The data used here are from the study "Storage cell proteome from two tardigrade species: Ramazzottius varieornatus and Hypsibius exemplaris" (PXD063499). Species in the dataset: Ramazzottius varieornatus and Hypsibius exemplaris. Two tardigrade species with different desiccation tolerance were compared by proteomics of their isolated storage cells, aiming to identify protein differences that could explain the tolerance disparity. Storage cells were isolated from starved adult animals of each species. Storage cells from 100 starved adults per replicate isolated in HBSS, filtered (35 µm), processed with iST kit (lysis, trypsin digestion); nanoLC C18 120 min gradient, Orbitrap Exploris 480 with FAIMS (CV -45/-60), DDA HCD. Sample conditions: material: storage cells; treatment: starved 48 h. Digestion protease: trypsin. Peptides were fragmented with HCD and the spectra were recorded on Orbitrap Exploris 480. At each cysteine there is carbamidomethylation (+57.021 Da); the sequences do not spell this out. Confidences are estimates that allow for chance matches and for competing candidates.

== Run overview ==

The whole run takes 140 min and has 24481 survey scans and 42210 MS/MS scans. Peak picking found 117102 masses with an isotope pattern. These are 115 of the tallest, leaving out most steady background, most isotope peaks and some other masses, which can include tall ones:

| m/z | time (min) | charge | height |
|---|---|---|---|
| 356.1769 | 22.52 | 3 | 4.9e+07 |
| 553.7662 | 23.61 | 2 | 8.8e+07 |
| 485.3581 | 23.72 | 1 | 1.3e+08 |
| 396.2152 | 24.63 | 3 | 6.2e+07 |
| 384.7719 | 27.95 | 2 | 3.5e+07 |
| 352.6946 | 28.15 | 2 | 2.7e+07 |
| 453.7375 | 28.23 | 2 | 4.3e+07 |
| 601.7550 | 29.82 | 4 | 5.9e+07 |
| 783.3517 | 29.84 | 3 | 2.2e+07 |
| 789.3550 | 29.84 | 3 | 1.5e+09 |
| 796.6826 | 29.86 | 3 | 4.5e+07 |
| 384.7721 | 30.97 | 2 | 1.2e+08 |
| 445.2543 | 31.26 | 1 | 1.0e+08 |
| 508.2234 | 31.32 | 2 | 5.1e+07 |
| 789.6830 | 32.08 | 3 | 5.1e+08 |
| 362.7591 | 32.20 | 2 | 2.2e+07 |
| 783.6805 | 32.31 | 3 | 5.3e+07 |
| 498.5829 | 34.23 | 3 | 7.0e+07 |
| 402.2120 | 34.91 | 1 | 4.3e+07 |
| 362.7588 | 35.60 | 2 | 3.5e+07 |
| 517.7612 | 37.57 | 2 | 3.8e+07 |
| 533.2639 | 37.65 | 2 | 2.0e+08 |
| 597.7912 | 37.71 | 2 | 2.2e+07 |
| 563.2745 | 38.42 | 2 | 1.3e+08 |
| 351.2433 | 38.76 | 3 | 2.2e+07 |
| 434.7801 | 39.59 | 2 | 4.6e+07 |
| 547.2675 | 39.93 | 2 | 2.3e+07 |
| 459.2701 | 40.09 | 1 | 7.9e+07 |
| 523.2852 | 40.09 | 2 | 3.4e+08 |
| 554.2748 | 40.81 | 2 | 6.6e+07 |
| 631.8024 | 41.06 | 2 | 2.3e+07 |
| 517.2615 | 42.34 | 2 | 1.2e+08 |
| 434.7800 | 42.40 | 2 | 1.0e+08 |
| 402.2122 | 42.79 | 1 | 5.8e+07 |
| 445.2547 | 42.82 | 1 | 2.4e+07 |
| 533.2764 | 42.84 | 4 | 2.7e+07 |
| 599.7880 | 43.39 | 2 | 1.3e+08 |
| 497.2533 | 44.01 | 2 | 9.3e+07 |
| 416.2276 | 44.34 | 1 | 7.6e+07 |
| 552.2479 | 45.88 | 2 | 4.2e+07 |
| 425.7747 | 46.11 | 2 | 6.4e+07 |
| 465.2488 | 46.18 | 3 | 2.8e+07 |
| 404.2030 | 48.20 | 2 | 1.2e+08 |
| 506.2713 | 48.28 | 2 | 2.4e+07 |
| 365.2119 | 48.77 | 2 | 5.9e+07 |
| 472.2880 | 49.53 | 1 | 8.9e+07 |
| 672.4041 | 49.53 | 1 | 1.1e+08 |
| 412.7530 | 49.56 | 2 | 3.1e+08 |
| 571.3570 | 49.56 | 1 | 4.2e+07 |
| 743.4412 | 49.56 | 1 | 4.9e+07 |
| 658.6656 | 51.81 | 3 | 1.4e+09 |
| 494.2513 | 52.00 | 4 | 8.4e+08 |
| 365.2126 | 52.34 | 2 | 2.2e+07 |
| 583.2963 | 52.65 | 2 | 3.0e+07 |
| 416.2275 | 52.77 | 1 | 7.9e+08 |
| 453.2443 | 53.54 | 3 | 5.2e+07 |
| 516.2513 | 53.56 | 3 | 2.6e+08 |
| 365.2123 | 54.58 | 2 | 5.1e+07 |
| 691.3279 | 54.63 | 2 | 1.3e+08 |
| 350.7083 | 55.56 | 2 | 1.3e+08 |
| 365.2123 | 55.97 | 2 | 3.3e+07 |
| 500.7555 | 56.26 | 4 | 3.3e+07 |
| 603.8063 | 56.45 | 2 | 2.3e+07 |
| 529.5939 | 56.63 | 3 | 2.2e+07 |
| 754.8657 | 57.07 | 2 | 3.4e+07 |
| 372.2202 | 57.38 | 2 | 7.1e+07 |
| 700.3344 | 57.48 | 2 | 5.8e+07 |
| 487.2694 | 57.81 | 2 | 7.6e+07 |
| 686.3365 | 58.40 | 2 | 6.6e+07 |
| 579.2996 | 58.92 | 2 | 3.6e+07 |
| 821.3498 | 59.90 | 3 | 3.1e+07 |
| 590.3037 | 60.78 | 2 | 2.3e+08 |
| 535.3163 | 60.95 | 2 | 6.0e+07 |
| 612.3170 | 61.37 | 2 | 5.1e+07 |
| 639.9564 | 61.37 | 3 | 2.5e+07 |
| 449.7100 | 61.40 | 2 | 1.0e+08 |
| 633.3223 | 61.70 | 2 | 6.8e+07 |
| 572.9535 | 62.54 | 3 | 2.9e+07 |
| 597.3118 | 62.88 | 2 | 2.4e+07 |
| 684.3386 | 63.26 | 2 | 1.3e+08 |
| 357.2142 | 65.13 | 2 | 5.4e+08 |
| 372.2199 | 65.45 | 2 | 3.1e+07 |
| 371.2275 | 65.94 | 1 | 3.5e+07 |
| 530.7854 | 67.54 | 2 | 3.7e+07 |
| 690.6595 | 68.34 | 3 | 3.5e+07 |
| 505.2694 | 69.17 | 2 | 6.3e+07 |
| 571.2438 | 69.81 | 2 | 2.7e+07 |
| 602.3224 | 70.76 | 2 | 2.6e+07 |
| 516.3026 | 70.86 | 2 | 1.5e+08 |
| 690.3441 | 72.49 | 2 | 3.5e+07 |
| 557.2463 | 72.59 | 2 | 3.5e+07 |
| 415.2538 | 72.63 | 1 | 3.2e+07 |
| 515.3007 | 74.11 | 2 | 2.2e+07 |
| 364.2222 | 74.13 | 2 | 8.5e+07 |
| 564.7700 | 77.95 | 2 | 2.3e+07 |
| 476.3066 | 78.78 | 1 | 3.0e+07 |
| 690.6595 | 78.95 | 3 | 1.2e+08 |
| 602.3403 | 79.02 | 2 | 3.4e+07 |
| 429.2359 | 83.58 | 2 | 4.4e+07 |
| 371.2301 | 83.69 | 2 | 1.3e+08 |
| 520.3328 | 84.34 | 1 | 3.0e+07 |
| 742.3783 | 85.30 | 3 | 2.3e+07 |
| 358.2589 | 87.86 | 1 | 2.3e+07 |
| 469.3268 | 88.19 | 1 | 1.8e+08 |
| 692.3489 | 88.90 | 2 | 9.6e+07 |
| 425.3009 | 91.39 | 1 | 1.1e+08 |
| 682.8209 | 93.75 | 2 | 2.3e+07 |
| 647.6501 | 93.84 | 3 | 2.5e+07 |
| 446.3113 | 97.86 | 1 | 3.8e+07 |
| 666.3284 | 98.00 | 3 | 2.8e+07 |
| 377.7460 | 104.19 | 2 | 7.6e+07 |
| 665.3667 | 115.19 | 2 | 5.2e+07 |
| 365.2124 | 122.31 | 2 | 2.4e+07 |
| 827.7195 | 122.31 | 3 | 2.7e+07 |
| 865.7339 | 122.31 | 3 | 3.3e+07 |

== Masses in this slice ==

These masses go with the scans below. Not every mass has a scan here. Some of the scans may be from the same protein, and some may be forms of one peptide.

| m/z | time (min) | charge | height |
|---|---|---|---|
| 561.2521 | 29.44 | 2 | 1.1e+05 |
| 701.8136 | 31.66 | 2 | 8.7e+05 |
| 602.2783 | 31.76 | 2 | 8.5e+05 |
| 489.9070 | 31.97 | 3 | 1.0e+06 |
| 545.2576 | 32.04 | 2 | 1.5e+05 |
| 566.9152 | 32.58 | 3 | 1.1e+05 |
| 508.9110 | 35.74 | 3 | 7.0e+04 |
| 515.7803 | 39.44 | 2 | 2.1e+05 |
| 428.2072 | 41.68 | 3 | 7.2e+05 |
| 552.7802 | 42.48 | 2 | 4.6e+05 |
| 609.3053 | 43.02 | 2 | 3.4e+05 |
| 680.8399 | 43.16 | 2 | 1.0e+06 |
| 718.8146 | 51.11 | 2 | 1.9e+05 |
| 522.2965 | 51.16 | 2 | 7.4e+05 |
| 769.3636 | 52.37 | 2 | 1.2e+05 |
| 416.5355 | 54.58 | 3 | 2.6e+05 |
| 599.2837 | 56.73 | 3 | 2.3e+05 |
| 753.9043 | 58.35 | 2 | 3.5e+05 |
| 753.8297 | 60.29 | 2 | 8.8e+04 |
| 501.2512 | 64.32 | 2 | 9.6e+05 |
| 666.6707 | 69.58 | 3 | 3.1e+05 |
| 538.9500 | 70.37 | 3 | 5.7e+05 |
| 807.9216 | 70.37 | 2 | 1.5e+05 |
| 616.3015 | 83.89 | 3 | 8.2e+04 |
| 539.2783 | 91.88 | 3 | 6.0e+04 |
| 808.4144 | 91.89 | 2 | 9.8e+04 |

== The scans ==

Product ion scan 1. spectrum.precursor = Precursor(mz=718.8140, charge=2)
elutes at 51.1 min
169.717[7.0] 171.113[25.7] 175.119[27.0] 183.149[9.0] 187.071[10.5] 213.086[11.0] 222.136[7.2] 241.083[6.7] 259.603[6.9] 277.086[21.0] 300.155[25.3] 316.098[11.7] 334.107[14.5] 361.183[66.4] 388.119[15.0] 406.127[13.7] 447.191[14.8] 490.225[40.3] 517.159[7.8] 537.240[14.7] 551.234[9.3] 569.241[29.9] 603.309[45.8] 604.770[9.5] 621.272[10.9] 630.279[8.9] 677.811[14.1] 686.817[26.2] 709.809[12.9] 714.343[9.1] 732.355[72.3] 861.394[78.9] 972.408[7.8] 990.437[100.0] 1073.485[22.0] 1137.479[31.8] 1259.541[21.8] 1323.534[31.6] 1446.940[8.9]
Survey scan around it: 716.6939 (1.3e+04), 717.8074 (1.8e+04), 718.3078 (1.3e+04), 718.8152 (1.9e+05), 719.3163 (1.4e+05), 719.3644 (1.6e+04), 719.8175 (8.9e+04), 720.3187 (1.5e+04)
Labelled peaks:
* 171.113 = b2
* 175.119 = y1
* 187.071 = int GE
* 277.086 = int EM[+15.9949]
* 300.155 = b3
* 316.098 = int GEM[+15.9949]-H2O
* 334.107 = int GEM[+15.9949]
* 361.183 = y3
* 388.119 = int EM[+15.9949]E-H2O
* 406.127 = int EM[+15.9949]E
* 447.191 = b4
* 490.225 = y4
* 537.240 = y9-CH4SO(2+)
* 569.241 = y9(2+)
* 603.309 = y5
* 686.817 = p-CH4SO(2+)
* 709.809 = p-H2O(2+)
* 714.343 = y6-H2O
* 732.355 = y6
* 861.394 = y7
* 990.437 = y8
* 1137.479 = y9
* 1259.541 = y11-CH4SO
* 1323.534 = y11
Top candidate: LGEM[+15.9949]EEELEGER (99%)
Source protein: Myosin heavy chain, muscle (BV898_01897, A0A1W0X9Z6)

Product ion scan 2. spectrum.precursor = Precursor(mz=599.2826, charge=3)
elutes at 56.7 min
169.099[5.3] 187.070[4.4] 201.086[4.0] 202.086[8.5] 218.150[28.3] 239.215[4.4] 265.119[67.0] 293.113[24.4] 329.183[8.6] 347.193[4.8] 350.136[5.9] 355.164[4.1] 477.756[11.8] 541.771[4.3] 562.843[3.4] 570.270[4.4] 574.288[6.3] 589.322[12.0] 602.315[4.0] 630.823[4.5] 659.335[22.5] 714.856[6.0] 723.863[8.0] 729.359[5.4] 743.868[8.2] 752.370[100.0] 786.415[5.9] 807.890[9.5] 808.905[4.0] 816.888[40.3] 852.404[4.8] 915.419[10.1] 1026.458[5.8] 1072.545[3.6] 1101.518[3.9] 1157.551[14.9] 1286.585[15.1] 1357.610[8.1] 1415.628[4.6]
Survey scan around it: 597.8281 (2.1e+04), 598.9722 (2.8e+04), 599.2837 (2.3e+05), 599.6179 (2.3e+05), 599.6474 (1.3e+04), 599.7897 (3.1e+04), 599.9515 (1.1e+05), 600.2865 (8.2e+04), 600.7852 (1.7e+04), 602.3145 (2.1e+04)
Labelled peaks:
* 187.070 = int EG
* 201.086 = int AE
* 218.150 = y2
* 265.119 = a2
* 293.113 = b2
* 329.183 = y3-H2O
* 347.193 = y3
* 350.136 = b3
* 574.288 = y10(2+)
* 589.322 = y5
* 630.823 = y11(2+)
* 659.335 = y12(2+)
* 714.856 = y13-H2O(2+)
* 723.863 = y13(2+)
* 743.868 = y14-NH3(2+)
* 752.370 = y14(2+)
* 807.890 = y15-H2O(2+)
* 816.888 = y15(2+)
Top candidate: YEGEGLSRAEDLEEAK (99%)
Source protein: Myosin heavy chain, muscle (BV898_01897, A0A1W0X9Z6)

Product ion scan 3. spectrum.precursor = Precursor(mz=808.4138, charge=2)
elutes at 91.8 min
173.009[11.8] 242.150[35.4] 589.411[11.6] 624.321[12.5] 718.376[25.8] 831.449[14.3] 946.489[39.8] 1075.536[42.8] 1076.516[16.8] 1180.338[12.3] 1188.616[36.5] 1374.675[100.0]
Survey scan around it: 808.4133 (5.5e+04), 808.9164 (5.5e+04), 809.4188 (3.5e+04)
Labelled peaks:
* 242.150 = b2
* 718.376 = y6
* 831.449 = y7
* 946.489 = y8
* 1075.536 = y9
* 1188.616 = y10
* 1374.675 = y12
Top candidate: LQGELEDLSIDVER (90%)
Source protein: Myosin heavy chain, muscle (BV898_01897, A0A1W0X9Z6)

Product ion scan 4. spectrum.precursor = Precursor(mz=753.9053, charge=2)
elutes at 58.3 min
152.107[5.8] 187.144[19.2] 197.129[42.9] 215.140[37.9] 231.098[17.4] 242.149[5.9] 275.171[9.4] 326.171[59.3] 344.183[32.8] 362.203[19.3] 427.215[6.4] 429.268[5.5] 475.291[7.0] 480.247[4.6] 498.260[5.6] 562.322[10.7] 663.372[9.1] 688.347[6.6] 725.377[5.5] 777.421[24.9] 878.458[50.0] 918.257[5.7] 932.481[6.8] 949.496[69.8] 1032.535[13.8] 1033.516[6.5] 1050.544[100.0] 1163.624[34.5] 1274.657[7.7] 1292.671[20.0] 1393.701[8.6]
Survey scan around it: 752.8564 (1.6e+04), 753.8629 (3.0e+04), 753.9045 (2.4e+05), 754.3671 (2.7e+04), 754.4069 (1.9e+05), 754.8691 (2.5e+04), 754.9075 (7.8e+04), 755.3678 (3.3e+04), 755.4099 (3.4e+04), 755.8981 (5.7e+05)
Labelled peaks:
* 187.144 = a2
* 197.129 = b2-H2O
* 215.140 = b2
* 231.098 = int TE
* 275.171 = y3
* 326.171 = b3-H2O
* 344.183 = b3
* 362.203 = y4
* 475.291 = y5
* 562.322 = y6
* 663.372 = y7
* 688.347 = y14-H2O(2+)
* 777.421 = y8
* 878.458 = y9
* 932.481 = y10-NH3
* 949.496 = y10
* 1032.535 = b10
* 1033.516 = y11-NH3
* 1050.544 = y11
* 1163.624 = y12
* 1274.657 = y13-H2O
* 1292.671 = y13
* 1393.701 = y14
Top candidate: LTELTATNTSLSGAK (99%)
Source protein: Myosin heavy chain, muscle (BV898_01897, A0A1W0X9Z6)

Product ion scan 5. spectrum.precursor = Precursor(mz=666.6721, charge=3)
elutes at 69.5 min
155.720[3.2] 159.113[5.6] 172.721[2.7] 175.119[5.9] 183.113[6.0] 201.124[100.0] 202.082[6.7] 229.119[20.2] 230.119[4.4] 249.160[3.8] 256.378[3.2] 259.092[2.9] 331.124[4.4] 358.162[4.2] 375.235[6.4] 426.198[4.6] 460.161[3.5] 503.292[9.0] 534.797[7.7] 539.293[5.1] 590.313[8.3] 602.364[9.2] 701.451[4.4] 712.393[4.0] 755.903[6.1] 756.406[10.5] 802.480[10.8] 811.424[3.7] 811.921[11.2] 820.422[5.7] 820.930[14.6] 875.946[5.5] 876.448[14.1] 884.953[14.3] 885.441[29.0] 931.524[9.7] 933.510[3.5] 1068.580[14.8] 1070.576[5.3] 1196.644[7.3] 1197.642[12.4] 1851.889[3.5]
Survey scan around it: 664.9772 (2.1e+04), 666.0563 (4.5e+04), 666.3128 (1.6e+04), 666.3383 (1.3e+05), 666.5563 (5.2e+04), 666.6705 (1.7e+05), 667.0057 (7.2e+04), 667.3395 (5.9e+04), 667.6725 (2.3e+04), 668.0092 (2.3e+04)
Labelled peaks:
* 175.119 = y1
* 201.124 = a2
* 202.082 = int SN
* 229.119 = b2
* 259.092 = int EE
* 331.124 = int ESN
* 358.162 = b3
* 375.235 = y3
* 503.292 = y4
* 534.797 = y9(2+)
* 590.313 = y10-NH3(2+)
* 602.364 = y5
* 712.393 = y12(2+)
* 755.903 = y13(2+)
* 756.406 = y13(2+) iso1
* 802.480 = y7
* 811.424 = y14-H2O(2+)
* 811.921 = y14-NH3(2+)
* 820.422 = y14(2+)
* 820.930 = y14(2+) iso1
* 875.946 = y15-H2O(2+)
* 876.448 = y15-NH3(2+)
* 884.953 = y15(2+)
* 931.524 = y8
* 1068.580 = y9
* 1196.644 = y10
* 1197.642 = y10 iso1
Top candidate: DLEESNIQHETVVQSLR at M+1 (99%)
Source protein: Myosin heavy chain, muscle (BV898_01897, A0A1W0X9Z6)

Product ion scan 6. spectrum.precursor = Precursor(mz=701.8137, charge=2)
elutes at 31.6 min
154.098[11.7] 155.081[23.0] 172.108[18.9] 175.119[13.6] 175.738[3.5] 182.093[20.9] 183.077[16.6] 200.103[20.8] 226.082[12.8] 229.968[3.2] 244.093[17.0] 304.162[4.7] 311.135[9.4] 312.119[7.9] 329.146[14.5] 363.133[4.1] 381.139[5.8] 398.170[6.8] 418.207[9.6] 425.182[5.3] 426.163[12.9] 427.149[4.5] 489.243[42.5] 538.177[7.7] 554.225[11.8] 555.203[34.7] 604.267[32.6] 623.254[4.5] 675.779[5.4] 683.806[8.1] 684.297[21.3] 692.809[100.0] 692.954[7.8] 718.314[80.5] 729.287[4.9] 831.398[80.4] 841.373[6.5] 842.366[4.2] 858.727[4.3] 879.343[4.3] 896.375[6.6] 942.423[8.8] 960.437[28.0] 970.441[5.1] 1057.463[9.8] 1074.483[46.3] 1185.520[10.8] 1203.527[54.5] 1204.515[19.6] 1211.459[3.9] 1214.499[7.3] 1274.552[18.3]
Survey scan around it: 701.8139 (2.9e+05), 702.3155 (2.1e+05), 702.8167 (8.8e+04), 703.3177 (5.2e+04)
Labelled peaks:
* 172.108 = a2
* 175.119 = y1
* 182.093 = b2-H2O
* 183.077 = b2-NH3
* 200.103 = b2
* 226.082 = int EN-H2O
* 244.093 = int EN
* 304.162 = y2
* 311.135 = b3-H2O
* 312.119 = b3-NH3
* 329.146 = b3
* 418.207 = y3
* 425.182 = b4-H2O
* 426.163 = b4-NH3
* 489.243 = y4
* 554.225 = b5-H2O
* 555.203 = b5-NH3
* 604.267 = y5
* 692.809 = p-H2O(2+)
* 718.314 = y6
* 831.398 = y7
* 896.375 = b8-H2O
* 942.423 = y8-H2O
* 960.437 = y8
* 1057.463 = y9-NH3
* 1074.483 = y9
* 1185.520 = y10-H2O
* 1203.527 = y10
* 1274.552 = y11
Top candidate: QAENELNDANER (99%)
Source protein: Myosin heavy chain, muscle (BV898_01897, A0A1W0X9Z6)

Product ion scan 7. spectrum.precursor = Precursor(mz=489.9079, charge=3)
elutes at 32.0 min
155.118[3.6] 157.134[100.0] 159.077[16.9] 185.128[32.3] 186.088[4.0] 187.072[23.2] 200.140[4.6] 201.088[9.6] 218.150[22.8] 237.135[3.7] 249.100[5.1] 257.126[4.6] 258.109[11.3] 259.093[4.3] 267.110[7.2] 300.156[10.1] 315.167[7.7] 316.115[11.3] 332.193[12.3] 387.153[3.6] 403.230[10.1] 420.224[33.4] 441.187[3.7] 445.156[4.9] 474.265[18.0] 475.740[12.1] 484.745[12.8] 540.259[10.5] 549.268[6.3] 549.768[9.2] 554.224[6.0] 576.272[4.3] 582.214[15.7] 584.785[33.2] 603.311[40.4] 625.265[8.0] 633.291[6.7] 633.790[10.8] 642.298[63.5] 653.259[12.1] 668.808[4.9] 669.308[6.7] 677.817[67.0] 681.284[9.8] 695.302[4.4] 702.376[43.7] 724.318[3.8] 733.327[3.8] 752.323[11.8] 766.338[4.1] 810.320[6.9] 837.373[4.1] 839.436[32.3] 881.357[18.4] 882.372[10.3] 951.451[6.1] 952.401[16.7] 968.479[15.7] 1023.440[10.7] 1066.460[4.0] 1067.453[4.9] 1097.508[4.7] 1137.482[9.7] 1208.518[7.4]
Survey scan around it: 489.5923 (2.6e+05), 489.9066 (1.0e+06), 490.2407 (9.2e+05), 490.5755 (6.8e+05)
Labelled peaks:
* 157.134 = a2
* 159.077 = int AD-CO
* 185.128 = b2
* 186.088 = int AN
* 187.072 = int AD
* 200.140 = y2-H2O
* 201.088 = int AE
* 218.150 = y2
* 237.135 = int HV
* 249.100 = int EH-H2O
* 257.126 = int AAN
* 258.109 = int ADA
* 259.093 = int EE
* 267.110 = int EH
* 300.156 = b3
* 315.167 = y3-NH3
* 316.115 = int DAE
* 332.193 = y3
* 387.153 = int ADAE
* 403.230 = y4
* 420.224 = y8(2+)
* 445.156 = int DAEE
* 474.265 = y5
* 475.740 = y9-H2O(2+)
* 484.745 = y9(2+)
* 540.259 = y10-H2O(2+)
* 549.268 = y10(2+)
* 576.272 = y11-NH3(2+)
* 584.785 = y11(2+)
* 603.311 = y6
* 633.291 = y12-H2O(2+)
* 633.790 = y12-NH3(2+)
* 642.298 = y12(2+)
* 668.808 = y13-H2O(2+)
* 669.308 = y13-NH3(2+)
* 677.817 = y13(2+)
* 702.376 = y7
* 766.338 = b7
* 839.436 = y8
* 951.451 = y9-NH3
* 968.479 = y9
Top candidate: LADAEEHVEAANAK (99%)
Source protein: Myosin heavy chain, muscle (BV898_01897, A0A1W0X9Z6)

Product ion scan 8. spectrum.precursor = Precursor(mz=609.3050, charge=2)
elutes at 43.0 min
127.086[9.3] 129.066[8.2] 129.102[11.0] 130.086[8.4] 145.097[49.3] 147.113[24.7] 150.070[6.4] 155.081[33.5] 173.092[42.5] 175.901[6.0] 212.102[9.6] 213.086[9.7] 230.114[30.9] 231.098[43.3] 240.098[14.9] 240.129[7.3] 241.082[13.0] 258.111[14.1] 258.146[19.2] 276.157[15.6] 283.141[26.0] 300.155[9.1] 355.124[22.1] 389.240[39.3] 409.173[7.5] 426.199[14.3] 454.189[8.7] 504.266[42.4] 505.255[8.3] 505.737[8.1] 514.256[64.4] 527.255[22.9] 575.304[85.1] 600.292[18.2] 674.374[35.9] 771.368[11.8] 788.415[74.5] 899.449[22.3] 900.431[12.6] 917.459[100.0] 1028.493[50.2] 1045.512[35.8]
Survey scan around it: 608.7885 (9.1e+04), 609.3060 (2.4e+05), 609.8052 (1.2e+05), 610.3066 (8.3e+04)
Labelled peaks:
* 129.102 = y1-H2O
* 130.086 = y1-NH3
* 145.097 = a2
* 147.113 = y1
* 155.081 = b2-H2O
* 173.092 = b2
* 212.102 = int TQ-H2O
* 230.114 = int TQ
* 258.146 = y2-H2O
* 276.157 = y2
* 283.141 = b3-H2O
* 300.155 = int ADL
* 389.240 = y3
* 504.266 = y4
* 514.256 = y9-H2O(2+)
* 575.304 = y5
* 674.374 = y6
* 788.415 = y7
* 899.449 = y8-H2O
* 900.431 = y8-NH3
* 917.459 = y8
* 1028.493 = y9-NH3
* 1045.512 = y9
Top candidate: ATQENVADLEK (99%)
Source protein: Myosin heavy chain, muscle (BV898_01897, A0A1W0X9Z6)

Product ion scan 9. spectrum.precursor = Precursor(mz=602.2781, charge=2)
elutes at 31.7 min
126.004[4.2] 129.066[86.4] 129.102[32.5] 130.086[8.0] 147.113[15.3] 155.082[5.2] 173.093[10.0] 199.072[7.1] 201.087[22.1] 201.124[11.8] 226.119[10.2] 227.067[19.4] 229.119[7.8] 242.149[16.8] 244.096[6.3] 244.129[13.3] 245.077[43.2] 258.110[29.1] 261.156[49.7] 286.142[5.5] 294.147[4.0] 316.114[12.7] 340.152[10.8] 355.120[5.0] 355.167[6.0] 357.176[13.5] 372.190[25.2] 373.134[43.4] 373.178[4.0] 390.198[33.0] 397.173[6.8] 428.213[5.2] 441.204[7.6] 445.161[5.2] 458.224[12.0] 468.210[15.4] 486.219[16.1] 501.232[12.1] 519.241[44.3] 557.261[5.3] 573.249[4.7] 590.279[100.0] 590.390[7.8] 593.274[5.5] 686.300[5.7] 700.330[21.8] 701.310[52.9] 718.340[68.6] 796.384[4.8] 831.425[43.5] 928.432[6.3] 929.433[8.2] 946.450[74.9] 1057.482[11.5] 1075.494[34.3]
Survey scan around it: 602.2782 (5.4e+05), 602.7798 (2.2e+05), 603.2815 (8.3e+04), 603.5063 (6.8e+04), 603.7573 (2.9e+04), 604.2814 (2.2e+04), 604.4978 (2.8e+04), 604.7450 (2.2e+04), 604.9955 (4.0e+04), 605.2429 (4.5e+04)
Labelled peaks:
* 129.066 = b2
* 129.102 = y1-H2O
* 130.086 = y1-NH3
* 147.113 = y1
* 173.093 = int AE-CO
* 201.087 = int AE
* 201.124 = int DL-CO
* 227.067 = int ED-H2O
* 229.119 = int DL
* 242.149 = int LQ
* 244.129 = y2-NH3
* 245.077 = int ED
* 258.110 = b3
* 261.156 = y2
* 316.114 = int AED
* 357.176 = int DLQ
* 372.190 = y3-H2O
* 373.134 = b4
* 390.198 = y3
* 428.213 = int DLQA
* 458.224 = a5
* 468.210 = b5-H2O
* 486.219 = b5
* 501.232 = y4-H2O
* 519.241 = y4
* 573.249 = y5-NH3
* 590.279 = y5
* 593.274 = p-H2O(2+)
* 700.330 = y6-H2O
* 701.310 = y6-NH3
* 718.340 = y6
* 831.425 = y7
* 928.432 = y8-H2O
* 946.450 = y8
* 1057.482 = y9-H2O
* 1075.494 = y9
Top candidate: GAEDLQAEENK (99%)
Source protein: Myosin heavy chain, muscle (BV898_01897, A0A1W0X9Z6)

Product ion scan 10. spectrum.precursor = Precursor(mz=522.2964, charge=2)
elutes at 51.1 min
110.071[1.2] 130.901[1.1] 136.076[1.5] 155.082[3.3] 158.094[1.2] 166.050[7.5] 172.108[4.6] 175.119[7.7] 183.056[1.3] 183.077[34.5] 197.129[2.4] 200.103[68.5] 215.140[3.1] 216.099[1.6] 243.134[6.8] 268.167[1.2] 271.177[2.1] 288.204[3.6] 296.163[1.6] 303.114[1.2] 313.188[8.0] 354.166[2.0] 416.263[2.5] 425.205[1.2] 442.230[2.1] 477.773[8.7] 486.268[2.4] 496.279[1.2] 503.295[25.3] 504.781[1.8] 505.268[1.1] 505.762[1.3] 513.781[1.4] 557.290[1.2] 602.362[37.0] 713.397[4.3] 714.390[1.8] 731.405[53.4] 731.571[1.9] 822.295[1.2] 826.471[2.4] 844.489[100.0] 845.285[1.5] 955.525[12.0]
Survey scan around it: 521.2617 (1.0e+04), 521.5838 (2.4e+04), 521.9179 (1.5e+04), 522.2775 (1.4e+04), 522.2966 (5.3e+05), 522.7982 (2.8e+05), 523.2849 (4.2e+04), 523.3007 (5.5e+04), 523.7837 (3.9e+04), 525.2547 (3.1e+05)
Labelled peaks:
* 158.094 = y1-NH3
* 172.108 = a2
* 175.119 = y1
* 183.077 = b2-NH3
* 200.103 = b2
* 215.140 = int LE-CO
* 216.099 = int SQ
* 243.134 = int LE
* 271.177 = y2-NH3
* 288.204 = y2
* 296.163 = b3-NH3
* 313.188 = b3
* 416.263 = y3
* 425.205 = b4-NH3
* 442.230 = b4
* 477.773 = y8-H2O(2+)
* 486.268 = y4-NH3
* 503.295 = y4
* 513.781 = p-NH3(2+)
* 602.362 = y5
* 713.397 = y6-H2O
* 731.405 = y6
* 844.489 = y7
* 955.525 = y8-NH3
Top candidate: AQLEVSQIR (99%)
Source protein: Myosin heavy chain, muscle (BV898_01897, A0A1W0X9Z6)

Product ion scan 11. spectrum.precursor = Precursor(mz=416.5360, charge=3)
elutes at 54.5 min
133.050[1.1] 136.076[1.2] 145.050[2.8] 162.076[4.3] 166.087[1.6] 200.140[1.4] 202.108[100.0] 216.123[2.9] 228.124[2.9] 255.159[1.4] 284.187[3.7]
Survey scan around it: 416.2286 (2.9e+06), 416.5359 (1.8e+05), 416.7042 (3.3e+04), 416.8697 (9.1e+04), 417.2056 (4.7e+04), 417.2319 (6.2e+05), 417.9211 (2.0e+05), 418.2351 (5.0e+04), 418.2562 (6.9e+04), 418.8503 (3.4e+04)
Labelled peaks: no ion series assigned
Top candidate: no peptide assigned

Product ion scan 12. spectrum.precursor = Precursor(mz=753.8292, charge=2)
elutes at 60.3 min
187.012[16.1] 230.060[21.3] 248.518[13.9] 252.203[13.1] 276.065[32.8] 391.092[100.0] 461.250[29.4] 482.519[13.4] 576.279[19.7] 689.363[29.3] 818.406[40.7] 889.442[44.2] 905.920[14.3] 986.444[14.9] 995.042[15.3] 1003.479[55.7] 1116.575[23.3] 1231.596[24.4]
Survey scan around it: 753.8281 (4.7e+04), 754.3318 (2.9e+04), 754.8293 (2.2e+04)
Labelled peaks:
* 276.065 = b2
* 391.092 = b3
* 461.250 = y4
* 576.279 = y5
* 689.363 = y6
* 818.406 = y7
* 889.442 = y8
* 986.444 = y9-NH3
* 1003.479 = y9
* 1116.575 = y10
* 1231.596 = y11
Top candidate: CDDLNAELDASQR (99%)
Source protein: Myosin heavy chain, muscle (BV898_01897, A0A1W0X9Z6)

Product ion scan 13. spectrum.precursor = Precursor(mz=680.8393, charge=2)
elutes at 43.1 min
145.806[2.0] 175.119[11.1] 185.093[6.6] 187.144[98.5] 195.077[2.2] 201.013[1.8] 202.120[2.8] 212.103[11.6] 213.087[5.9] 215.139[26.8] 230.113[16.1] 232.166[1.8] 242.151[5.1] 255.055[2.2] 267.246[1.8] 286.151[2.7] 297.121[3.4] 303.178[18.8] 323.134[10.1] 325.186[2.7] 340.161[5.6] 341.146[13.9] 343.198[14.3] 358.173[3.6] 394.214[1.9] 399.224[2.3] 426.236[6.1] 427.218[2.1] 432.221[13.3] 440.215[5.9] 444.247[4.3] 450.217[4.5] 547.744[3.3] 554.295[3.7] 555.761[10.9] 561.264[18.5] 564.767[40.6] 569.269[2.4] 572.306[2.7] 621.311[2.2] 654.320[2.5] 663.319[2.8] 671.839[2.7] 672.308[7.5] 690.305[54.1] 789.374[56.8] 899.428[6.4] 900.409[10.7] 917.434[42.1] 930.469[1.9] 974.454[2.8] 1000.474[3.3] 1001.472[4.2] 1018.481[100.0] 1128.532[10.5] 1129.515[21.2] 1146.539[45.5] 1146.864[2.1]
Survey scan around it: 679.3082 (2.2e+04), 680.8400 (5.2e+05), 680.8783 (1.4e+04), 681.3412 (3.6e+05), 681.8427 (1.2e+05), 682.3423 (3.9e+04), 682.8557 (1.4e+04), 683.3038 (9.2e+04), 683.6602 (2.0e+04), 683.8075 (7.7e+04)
Labelled peaks:
* 175.119 = y1
* 187.144 = a2
* 202.120 = int QT-CO
* 212.103 = int QT-H2O
* 215.139 = b2
* 230.113 = int QT
* 242.151 = int LQ
* 286.151 = y2-NH3
* 303.178 = y2
* 325.186 = b3-H2O
* 340.161 = int QTQ-H2O
* 343.198 = b3
* 358.173 = int QTQ
* 426.236 = b4-H2O
* 427.218 = b4-NH3
* 432.221 = y3
* 444.247 = b4
* 450.217 = y7-H2O(2+)
* 554.295 = b5-H2O
* 561.264 = y4
* 564.767 = y9-H2O(2+)
* 572.306 = b5
* 621.311 = y10-H2O(2+)
* 671.839 = p-H2O(2+)
* 690.305 = y5
* 789.374 = y6
* 899.428 = y7-H2O
* 900.409 = y7-NH3
* 917.434 = y7
* 1000.474 = y8-H2O
* 1001.472 = y8-H2O iso1
* 1018.481 = y8
* 1128.532 = y9-H2O
* 1129.515 = y9-NH3
* 1146.539 = y9
Top candidate: TLQTQVEEEQR (99%)
Source protein: Myosin heavy chain, muscle (BV898_01897, A0A1W0X9Z6)

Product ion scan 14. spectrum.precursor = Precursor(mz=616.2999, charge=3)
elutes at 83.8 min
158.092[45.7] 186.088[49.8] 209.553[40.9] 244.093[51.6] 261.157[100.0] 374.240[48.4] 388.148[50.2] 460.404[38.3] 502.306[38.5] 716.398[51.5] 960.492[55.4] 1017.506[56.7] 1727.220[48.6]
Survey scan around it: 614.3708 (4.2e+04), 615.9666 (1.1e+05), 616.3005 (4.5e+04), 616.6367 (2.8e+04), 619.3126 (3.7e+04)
Labelled peaks:
* 158.092 = a2
* 186.088 = b2
* 244.093 = int DQ
* 261.157 = y2
* 374.240 = y3
* 388.148 = b4
* 502.306 = y4
* 716.398 = y6
Top candidate: NADSISELGDQVDQLNK at M+1 (90%)
Source protein: Myosin heavy chain, muscle (BV898_01897, A0A1W0X9Z6)

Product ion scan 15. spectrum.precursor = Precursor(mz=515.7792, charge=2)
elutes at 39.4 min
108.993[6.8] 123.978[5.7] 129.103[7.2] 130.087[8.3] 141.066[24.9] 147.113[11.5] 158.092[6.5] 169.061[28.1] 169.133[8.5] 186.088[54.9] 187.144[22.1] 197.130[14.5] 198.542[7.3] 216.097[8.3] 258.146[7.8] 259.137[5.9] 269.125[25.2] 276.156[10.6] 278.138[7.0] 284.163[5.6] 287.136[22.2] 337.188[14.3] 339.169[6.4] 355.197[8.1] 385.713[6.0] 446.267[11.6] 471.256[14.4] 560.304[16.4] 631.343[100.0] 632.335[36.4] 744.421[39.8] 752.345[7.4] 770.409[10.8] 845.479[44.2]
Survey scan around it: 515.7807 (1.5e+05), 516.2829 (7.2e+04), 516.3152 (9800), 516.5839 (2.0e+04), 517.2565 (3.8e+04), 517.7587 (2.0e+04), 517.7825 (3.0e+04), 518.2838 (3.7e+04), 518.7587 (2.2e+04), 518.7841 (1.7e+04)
Labelled peaks:
* 129.103 = y1-H2O
* 130.087 = y1-NH3
* 147.113 = y1
* 158.092 = a2
* 169.061 = b2-NH3
* 186.088 = b2
* 216.097 = int NT
* 258.146 = y2-H2O
* 259.137 = a3
* 269.125 = b3-H2O
* 276.156 = y2
* 287.136 = b3
* 446.267 = y4
* 471.256 = b5
* 560.304 = y5
* 631.343 = y6
* 744.421 = y7
* 845.479 = y8
Top candidate: ANTLANGLEK (50%); alternatively ANTIANGLEK (50%)
The I/L forms fit the peaks equally well.
Source protein: Myosin heavy chain, muscle (BV898_01897, A0A1W0X9Z6)

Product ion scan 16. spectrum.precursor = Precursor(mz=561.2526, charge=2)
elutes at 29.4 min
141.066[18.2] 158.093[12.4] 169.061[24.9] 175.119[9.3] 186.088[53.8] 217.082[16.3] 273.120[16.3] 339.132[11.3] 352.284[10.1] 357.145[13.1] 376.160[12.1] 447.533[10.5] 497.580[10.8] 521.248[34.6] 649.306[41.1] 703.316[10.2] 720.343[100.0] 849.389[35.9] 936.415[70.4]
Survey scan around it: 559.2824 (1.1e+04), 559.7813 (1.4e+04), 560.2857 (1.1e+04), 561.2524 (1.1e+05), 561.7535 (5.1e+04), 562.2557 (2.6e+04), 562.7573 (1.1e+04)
Labelled peaks:
* 158.093 = a2
* 169.061 = b2-NH3
* 175.119 = y1
* 186.088 = b2
* 217.082 = int SE
* 273.120 = b3
* 376.160 = y2-NH3
* 521.248 = y3
* 649.306 = y4
* 703.316 = y5-NH3
* 720.343 = y5
* 849.389 = y6
* 936.415 = y7
Top candidate: ANSEAQQW[+31.9898]R (90%)
Source protein: Myosin heavy chain, muscle (BV898_01897, A0A1W0X9Z6)

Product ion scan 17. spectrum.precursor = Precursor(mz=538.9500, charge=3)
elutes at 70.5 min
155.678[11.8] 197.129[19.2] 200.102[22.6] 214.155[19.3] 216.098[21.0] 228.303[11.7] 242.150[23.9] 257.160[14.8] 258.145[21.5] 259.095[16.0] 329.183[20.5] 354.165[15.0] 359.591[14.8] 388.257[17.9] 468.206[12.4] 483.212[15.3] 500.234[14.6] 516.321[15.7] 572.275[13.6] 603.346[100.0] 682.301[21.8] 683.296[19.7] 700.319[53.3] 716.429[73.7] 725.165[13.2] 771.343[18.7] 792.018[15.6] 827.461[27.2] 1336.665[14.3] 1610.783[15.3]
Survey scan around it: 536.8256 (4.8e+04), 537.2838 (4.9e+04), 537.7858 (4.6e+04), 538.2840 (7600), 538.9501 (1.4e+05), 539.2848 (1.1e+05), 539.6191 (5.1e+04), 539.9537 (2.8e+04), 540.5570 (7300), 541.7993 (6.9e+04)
Labelled peaks:
* 200.102 = int AQ
* 214.155 = a2
* 216.098 = int SQ
* 242.150 = b2
* 257.160 = y2-H2O
* 258.145 = y2-NH3
* 259.095 = int EE
* 329.183 = int QIS
* 354.165 = b3-NH3
* 388.257 = y3
* 483.212 = b4-NH3
* 500.234 = b4
* 516.321 = y4
* 603.346 = y5
* 682.301 = b6-H2O
* 683.296 = b6-NH3
* 700.319 = b6
* 716.429 = y6
* 771.343 = b7
* 827.461 = y7-NH3
Top candidate: QLEEAEAQISQLQK (99%)
Source protein: Myosin heavy chain, muscle (BV898_01897, A0A1W0X9Z6)

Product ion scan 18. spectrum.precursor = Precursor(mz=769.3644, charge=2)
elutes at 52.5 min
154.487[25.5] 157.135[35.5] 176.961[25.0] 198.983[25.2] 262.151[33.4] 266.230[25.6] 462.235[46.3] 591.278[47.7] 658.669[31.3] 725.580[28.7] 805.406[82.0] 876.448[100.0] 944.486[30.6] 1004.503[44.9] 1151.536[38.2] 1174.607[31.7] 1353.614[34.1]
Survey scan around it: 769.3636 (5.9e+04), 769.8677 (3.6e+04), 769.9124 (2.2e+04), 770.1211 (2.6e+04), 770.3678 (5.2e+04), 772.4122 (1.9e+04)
Labelled peaks:
* 157.135 = a2
* 262.151 = y2
* 462.235 = y4
* 591.278 = y5
* 805.406 = y7
* 876.448 = y8
* 1004.503 = y9
* 1151.536 = y10
* 1353.614 = y12
Top candidate: ALDSM[+15.9949]QATLEAESR (90%); alternatively SLDSMQATLEAESR (5%)
The fragments do not clearly separate these candidates.
Source protein: Myosin heavy chain, muscle (BV898_01897, A0A1W0X9Z6)

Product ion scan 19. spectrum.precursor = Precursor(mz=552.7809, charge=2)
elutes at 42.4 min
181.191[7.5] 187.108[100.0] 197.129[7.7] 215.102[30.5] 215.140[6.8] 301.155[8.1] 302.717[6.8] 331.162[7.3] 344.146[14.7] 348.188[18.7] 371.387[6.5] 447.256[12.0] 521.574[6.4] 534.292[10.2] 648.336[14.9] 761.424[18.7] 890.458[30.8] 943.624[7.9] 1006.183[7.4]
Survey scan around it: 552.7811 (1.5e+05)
Labelled peaks:
* 187.108 = a2
* 215.102 = b2
* 331.162 = y3-NH3
* 344.146 = b3
* 348.188 = y3
* 447.256 = y4
* 534.292 = y5
* 648.336 = y6
* 761.424 = y7
* 890.458 = y8
Top candidate: DVELNSVNSK (99%)
Source protein: Myosin heavy chain, muscle (BV898_01897, A0A1W0X9Z6)

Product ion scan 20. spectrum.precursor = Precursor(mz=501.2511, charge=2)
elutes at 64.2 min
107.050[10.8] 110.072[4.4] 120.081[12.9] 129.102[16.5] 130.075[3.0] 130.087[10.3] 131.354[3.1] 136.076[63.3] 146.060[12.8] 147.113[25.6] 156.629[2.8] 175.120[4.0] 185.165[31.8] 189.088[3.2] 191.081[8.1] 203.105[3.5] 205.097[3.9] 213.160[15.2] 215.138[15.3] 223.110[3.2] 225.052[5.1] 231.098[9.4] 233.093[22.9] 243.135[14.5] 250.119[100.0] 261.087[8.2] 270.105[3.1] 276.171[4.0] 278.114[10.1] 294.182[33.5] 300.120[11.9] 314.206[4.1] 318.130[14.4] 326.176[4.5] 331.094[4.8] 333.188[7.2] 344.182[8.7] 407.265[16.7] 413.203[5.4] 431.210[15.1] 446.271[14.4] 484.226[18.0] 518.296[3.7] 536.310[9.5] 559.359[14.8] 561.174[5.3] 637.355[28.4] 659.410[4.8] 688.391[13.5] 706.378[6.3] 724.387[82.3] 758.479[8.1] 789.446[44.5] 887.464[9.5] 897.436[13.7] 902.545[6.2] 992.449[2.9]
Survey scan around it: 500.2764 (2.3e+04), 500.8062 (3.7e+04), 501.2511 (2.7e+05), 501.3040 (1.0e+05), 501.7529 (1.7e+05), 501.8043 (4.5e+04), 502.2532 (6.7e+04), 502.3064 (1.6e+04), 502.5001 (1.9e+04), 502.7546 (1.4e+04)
Labelled peaks:
* 120.081 = Imm-F
* 129.102 = y1-H2O
* 130.087 = y1-NH3
* 136.076 = Imm-Y
* 147.113 = y1
* 189.088 = int ST
* 203.105 = int TE-CO
* 215.138 = int EL-CO
* 231.098 = int TE
* 243.135 = int EL
* 250.119 = a2
* 261.087 = b2-NH3
* 276.171 = y2-H2O
* 278.114 = b2
* 294.182 = y2
* 300.120 = int STE-H2O
* 318.130 = int STE
* 344.182 = int TEL
* 407.265 = y3
* 518.296 = y4-H2O
* 536.310 = y4
* 637.355 = y5
* 706.378 = y6-H2O
* 724.387 = y6
Top candidate: NYSTELFK (99%)
Source protein: Myosin heavy chain, muscle (BV898_01897, A0A1W0X9Z6)

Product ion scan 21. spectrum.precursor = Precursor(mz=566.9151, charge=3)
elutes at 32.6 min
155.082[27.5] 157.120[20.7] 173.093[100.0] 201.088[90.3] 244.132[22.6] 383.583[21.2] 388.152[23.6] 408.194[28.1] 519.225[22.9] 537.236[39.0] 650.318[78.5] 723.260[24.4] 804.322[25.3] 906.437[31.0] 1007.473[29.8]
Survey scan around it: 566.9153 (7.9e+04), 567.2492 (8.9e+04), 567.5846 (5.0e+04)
Labelled peaks:
* 173.093 = a2
* 201.088 = b2
* 244.132 = y2-NH3
* 408.194 = y3
* 519.225 = y4-H2O
* 537.236 = y4
* 650.318 = y5
* 906.437 = y8
* 1007.473 = y9
Top candidate: AEEGTGM[+15.9949]TGAQIEM[+15.9949]NK (90%)
Source protein: Myosin heavy chain, muscle (BV898_01897, A0A1W0X9Z6)

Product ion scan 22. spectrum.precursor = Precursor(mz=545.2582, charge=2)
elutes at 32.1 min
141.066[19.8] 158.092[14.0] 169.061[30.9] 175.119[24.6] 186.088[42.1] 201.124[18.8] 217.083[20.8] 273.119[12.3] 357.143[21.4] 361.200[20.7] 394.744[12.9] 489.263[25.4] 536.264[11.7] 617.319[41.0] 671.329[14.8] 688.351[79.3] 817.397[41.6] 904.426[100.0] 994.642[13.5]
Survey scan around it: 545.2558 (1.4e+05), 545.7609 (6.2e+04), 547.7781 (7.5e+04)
Compared with scan 16, the neutral mass is about 31.99 Da lighter. Shared peaks include that scan's b2, b3 and y1. Moved by the same mass: scan 16's y3 to 489.263, y4 to 617.319, y5 to 688.351, y6 to 817.397, y7 to 904.426.
Labelled peaks:
* 158.092 = a2
* 169.061 = b2-NH3
* 175.119 = y1
* 186.088 = b2
* 217.083 = int SE
* 273.119 = b3
* 361.200 = y2
* 489.263 = y3
* 617.319 = y4
* 671.329 = y5-NH3
* 688.351 = y5
* 817.397 = y6
* 904.426 = y7
Top candidate: ANSEAQQWR (99%)
Source protein: Myosin heavy chain, muscle (BV898_01897, A0A1W0X9Z6)

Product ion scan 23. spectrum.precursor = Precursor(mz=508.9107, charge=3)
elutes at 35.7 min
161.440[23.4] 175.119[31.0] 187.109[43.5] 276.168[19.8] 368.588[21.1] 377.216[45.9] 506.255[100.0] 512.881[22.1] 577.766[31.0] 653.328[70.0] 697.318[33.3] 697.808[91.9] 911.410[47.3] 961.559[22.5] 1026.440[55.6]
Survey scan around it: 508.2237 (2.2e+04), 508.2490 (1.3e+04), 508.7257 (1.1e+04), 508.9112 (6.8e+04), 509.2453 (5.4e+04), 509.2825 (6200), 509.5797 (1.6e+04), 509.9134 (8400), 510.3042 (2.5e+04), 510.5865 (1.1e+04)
Labelled peaks:
* 175.119 = y1
* 276.168 = y2
* 377.216 = y3
* 506.255 = y4
* 577.766 = y9(2+)
* 653.328 = y5
* 697.318 = y11-H2O(2+)
* 697.808 = y11-NH3(2+)
* 911.410 = y7
* 1026.440 = y8
Top candidate: LQEKDEEFETTR (50%); alternatively IQEKDEEFETTR (50%)
The I/L forms fit the peaks equally well.
Source protein: Myosin heavy chain, muscle (BV898_01897, A0A1W0X9Z6)

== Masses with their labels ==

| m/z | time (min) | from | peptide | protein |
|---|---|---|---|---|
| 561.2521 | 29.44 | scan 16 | ANSEAQQW[+31.9898]R | Myosin heavy chain, muscle (A0A1W0X9Z6) |
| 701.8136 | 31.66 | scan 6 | QAENELNDANER | Myosin heavy chain, muscle (A0A1W0X9Z6) |
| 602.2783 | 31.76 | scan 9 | GAEDLQAEENK | Myosin heavy chain, muscle (A0A1W0X9Z6) |
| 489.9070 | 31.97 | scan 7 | LADAEEHVEAANAK | Myosin heavy chain, muscle (A0A1W0X9Z6) |
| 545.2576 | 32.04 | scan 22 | ANSEAQQWR | Myosin heavy chain, muscle (A0A1W0X9Z6) |
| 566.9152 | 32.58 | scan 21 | AEEGTGM[+15.9949]TGAQIEM[+15.9949]NK | Myosin heavy chain, muscle (A0A1W0X9Z6) |
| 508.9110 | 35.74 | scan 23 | LQEKDEEFETTR (I or L uncertain) | Myosin heavy chain, muscle (A0A1W0X9Z6) |
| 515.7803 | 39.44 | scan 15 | ANTLANGLEK (I or L uncertain) | Myosin heavy chain, muscle (A0A1W0X9Z6) |
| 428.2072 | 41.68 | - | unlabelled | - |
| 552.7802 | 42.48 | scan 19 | DVELNSVNSK | Myosin heavy chain, muscle (A0A1W0X9Z6) |
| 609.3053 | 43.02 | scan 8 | ATQENVADLEK | Myosin heavy chain, muscle (A0A1W0X9Z6) |
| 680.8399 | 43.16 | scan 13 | TLQTQVEEEQR | Myosin heavy chain, muscle (A0A1W0X9Z6) |
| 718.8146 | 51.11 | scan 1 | LGEM[+15.9949]EEELEGER | Myosin heavy chain, muscle (A0A1W0X9Z6) |
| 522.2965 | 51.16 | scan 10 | AQLEVSQIR | Myosin heavy chain, muscle (A0A1W0X9Z6) |
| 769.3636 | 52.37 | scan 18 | ALDSM[+15.9949]QATLEAESR | Myosin heavy chain, muscle (A0A1W0X9Z6) |
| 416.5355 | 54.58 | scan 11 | unlabelled | - |
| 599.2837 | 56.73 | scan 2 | YEGEGLSRAEDLEEAK | Myosin heavy chain, muscle (A0A1W0X9Z6) |
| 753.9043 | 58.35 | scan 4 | LTELTATNTSLSGAK | Myosin heavy chain, muscle (A0A1W0X9Z6) |
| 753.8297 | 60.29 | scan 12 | CDDLNAELDASQR | Myosin heavy chain, muscle (A0A1W0X9Z6) |
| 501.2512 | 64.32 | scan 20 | NYSTELFK | Myosin heavy chain, muscle (A0A1W0X9Z6) |
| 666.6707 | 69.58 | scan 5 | DLEESNIQHETVVQSLR at M+1 | Myosin heavy chain, muscle (A0A1W0X9Z6) |
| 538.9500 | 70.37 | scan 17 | QLEEAEAQISQLQK | Myosin heavy chain, muscle (A0A1W0X9Z6) |
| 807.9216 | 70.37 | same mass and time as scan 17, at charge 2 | QLEEAEAQISQLQK | Myosin heavy chain, muscle (A0A1W0X9Z6) |
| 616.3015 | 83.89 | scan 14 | NADSISELGDQVDQLNK at M+1 | Myosin heavy chain, muscle (A0A1W0X9Z6) |
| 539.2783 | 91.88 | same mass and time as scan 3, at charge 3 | LQGELEDLSIDVER | Myosin heavy chain, muscle (A0A1W0X9Z6) |
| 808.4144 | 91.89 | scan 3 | LQGELEDLSIDVER | Myosin heavy chain, muscle (A0A1W0X9Z6) |

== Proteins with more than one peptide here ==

- Scans 1, 2, 3, 4, 5, 6, 7, 8, 9, 10, 12, 13, 14, 15, 16, 17, 18, 19, 20, 21, 22 and 23: 21 peptides of Myosin heavy chain, muscle (BV898_01897, A0A1W0X9Z6). These scans cover residues 1008-1018, 1063-1073, 1086-1095, 1117-1128, 1152-1167, 1179-1195, 1198-1214, 1292-1305, 1366-1374, 1377-1392, 1399-1412, 1423-1446, 1462-1474, 1478-1485, 1563-1571, 1578-1589, 1595-1608, 1654-1664 and 1703-1729 of its 1953 residues.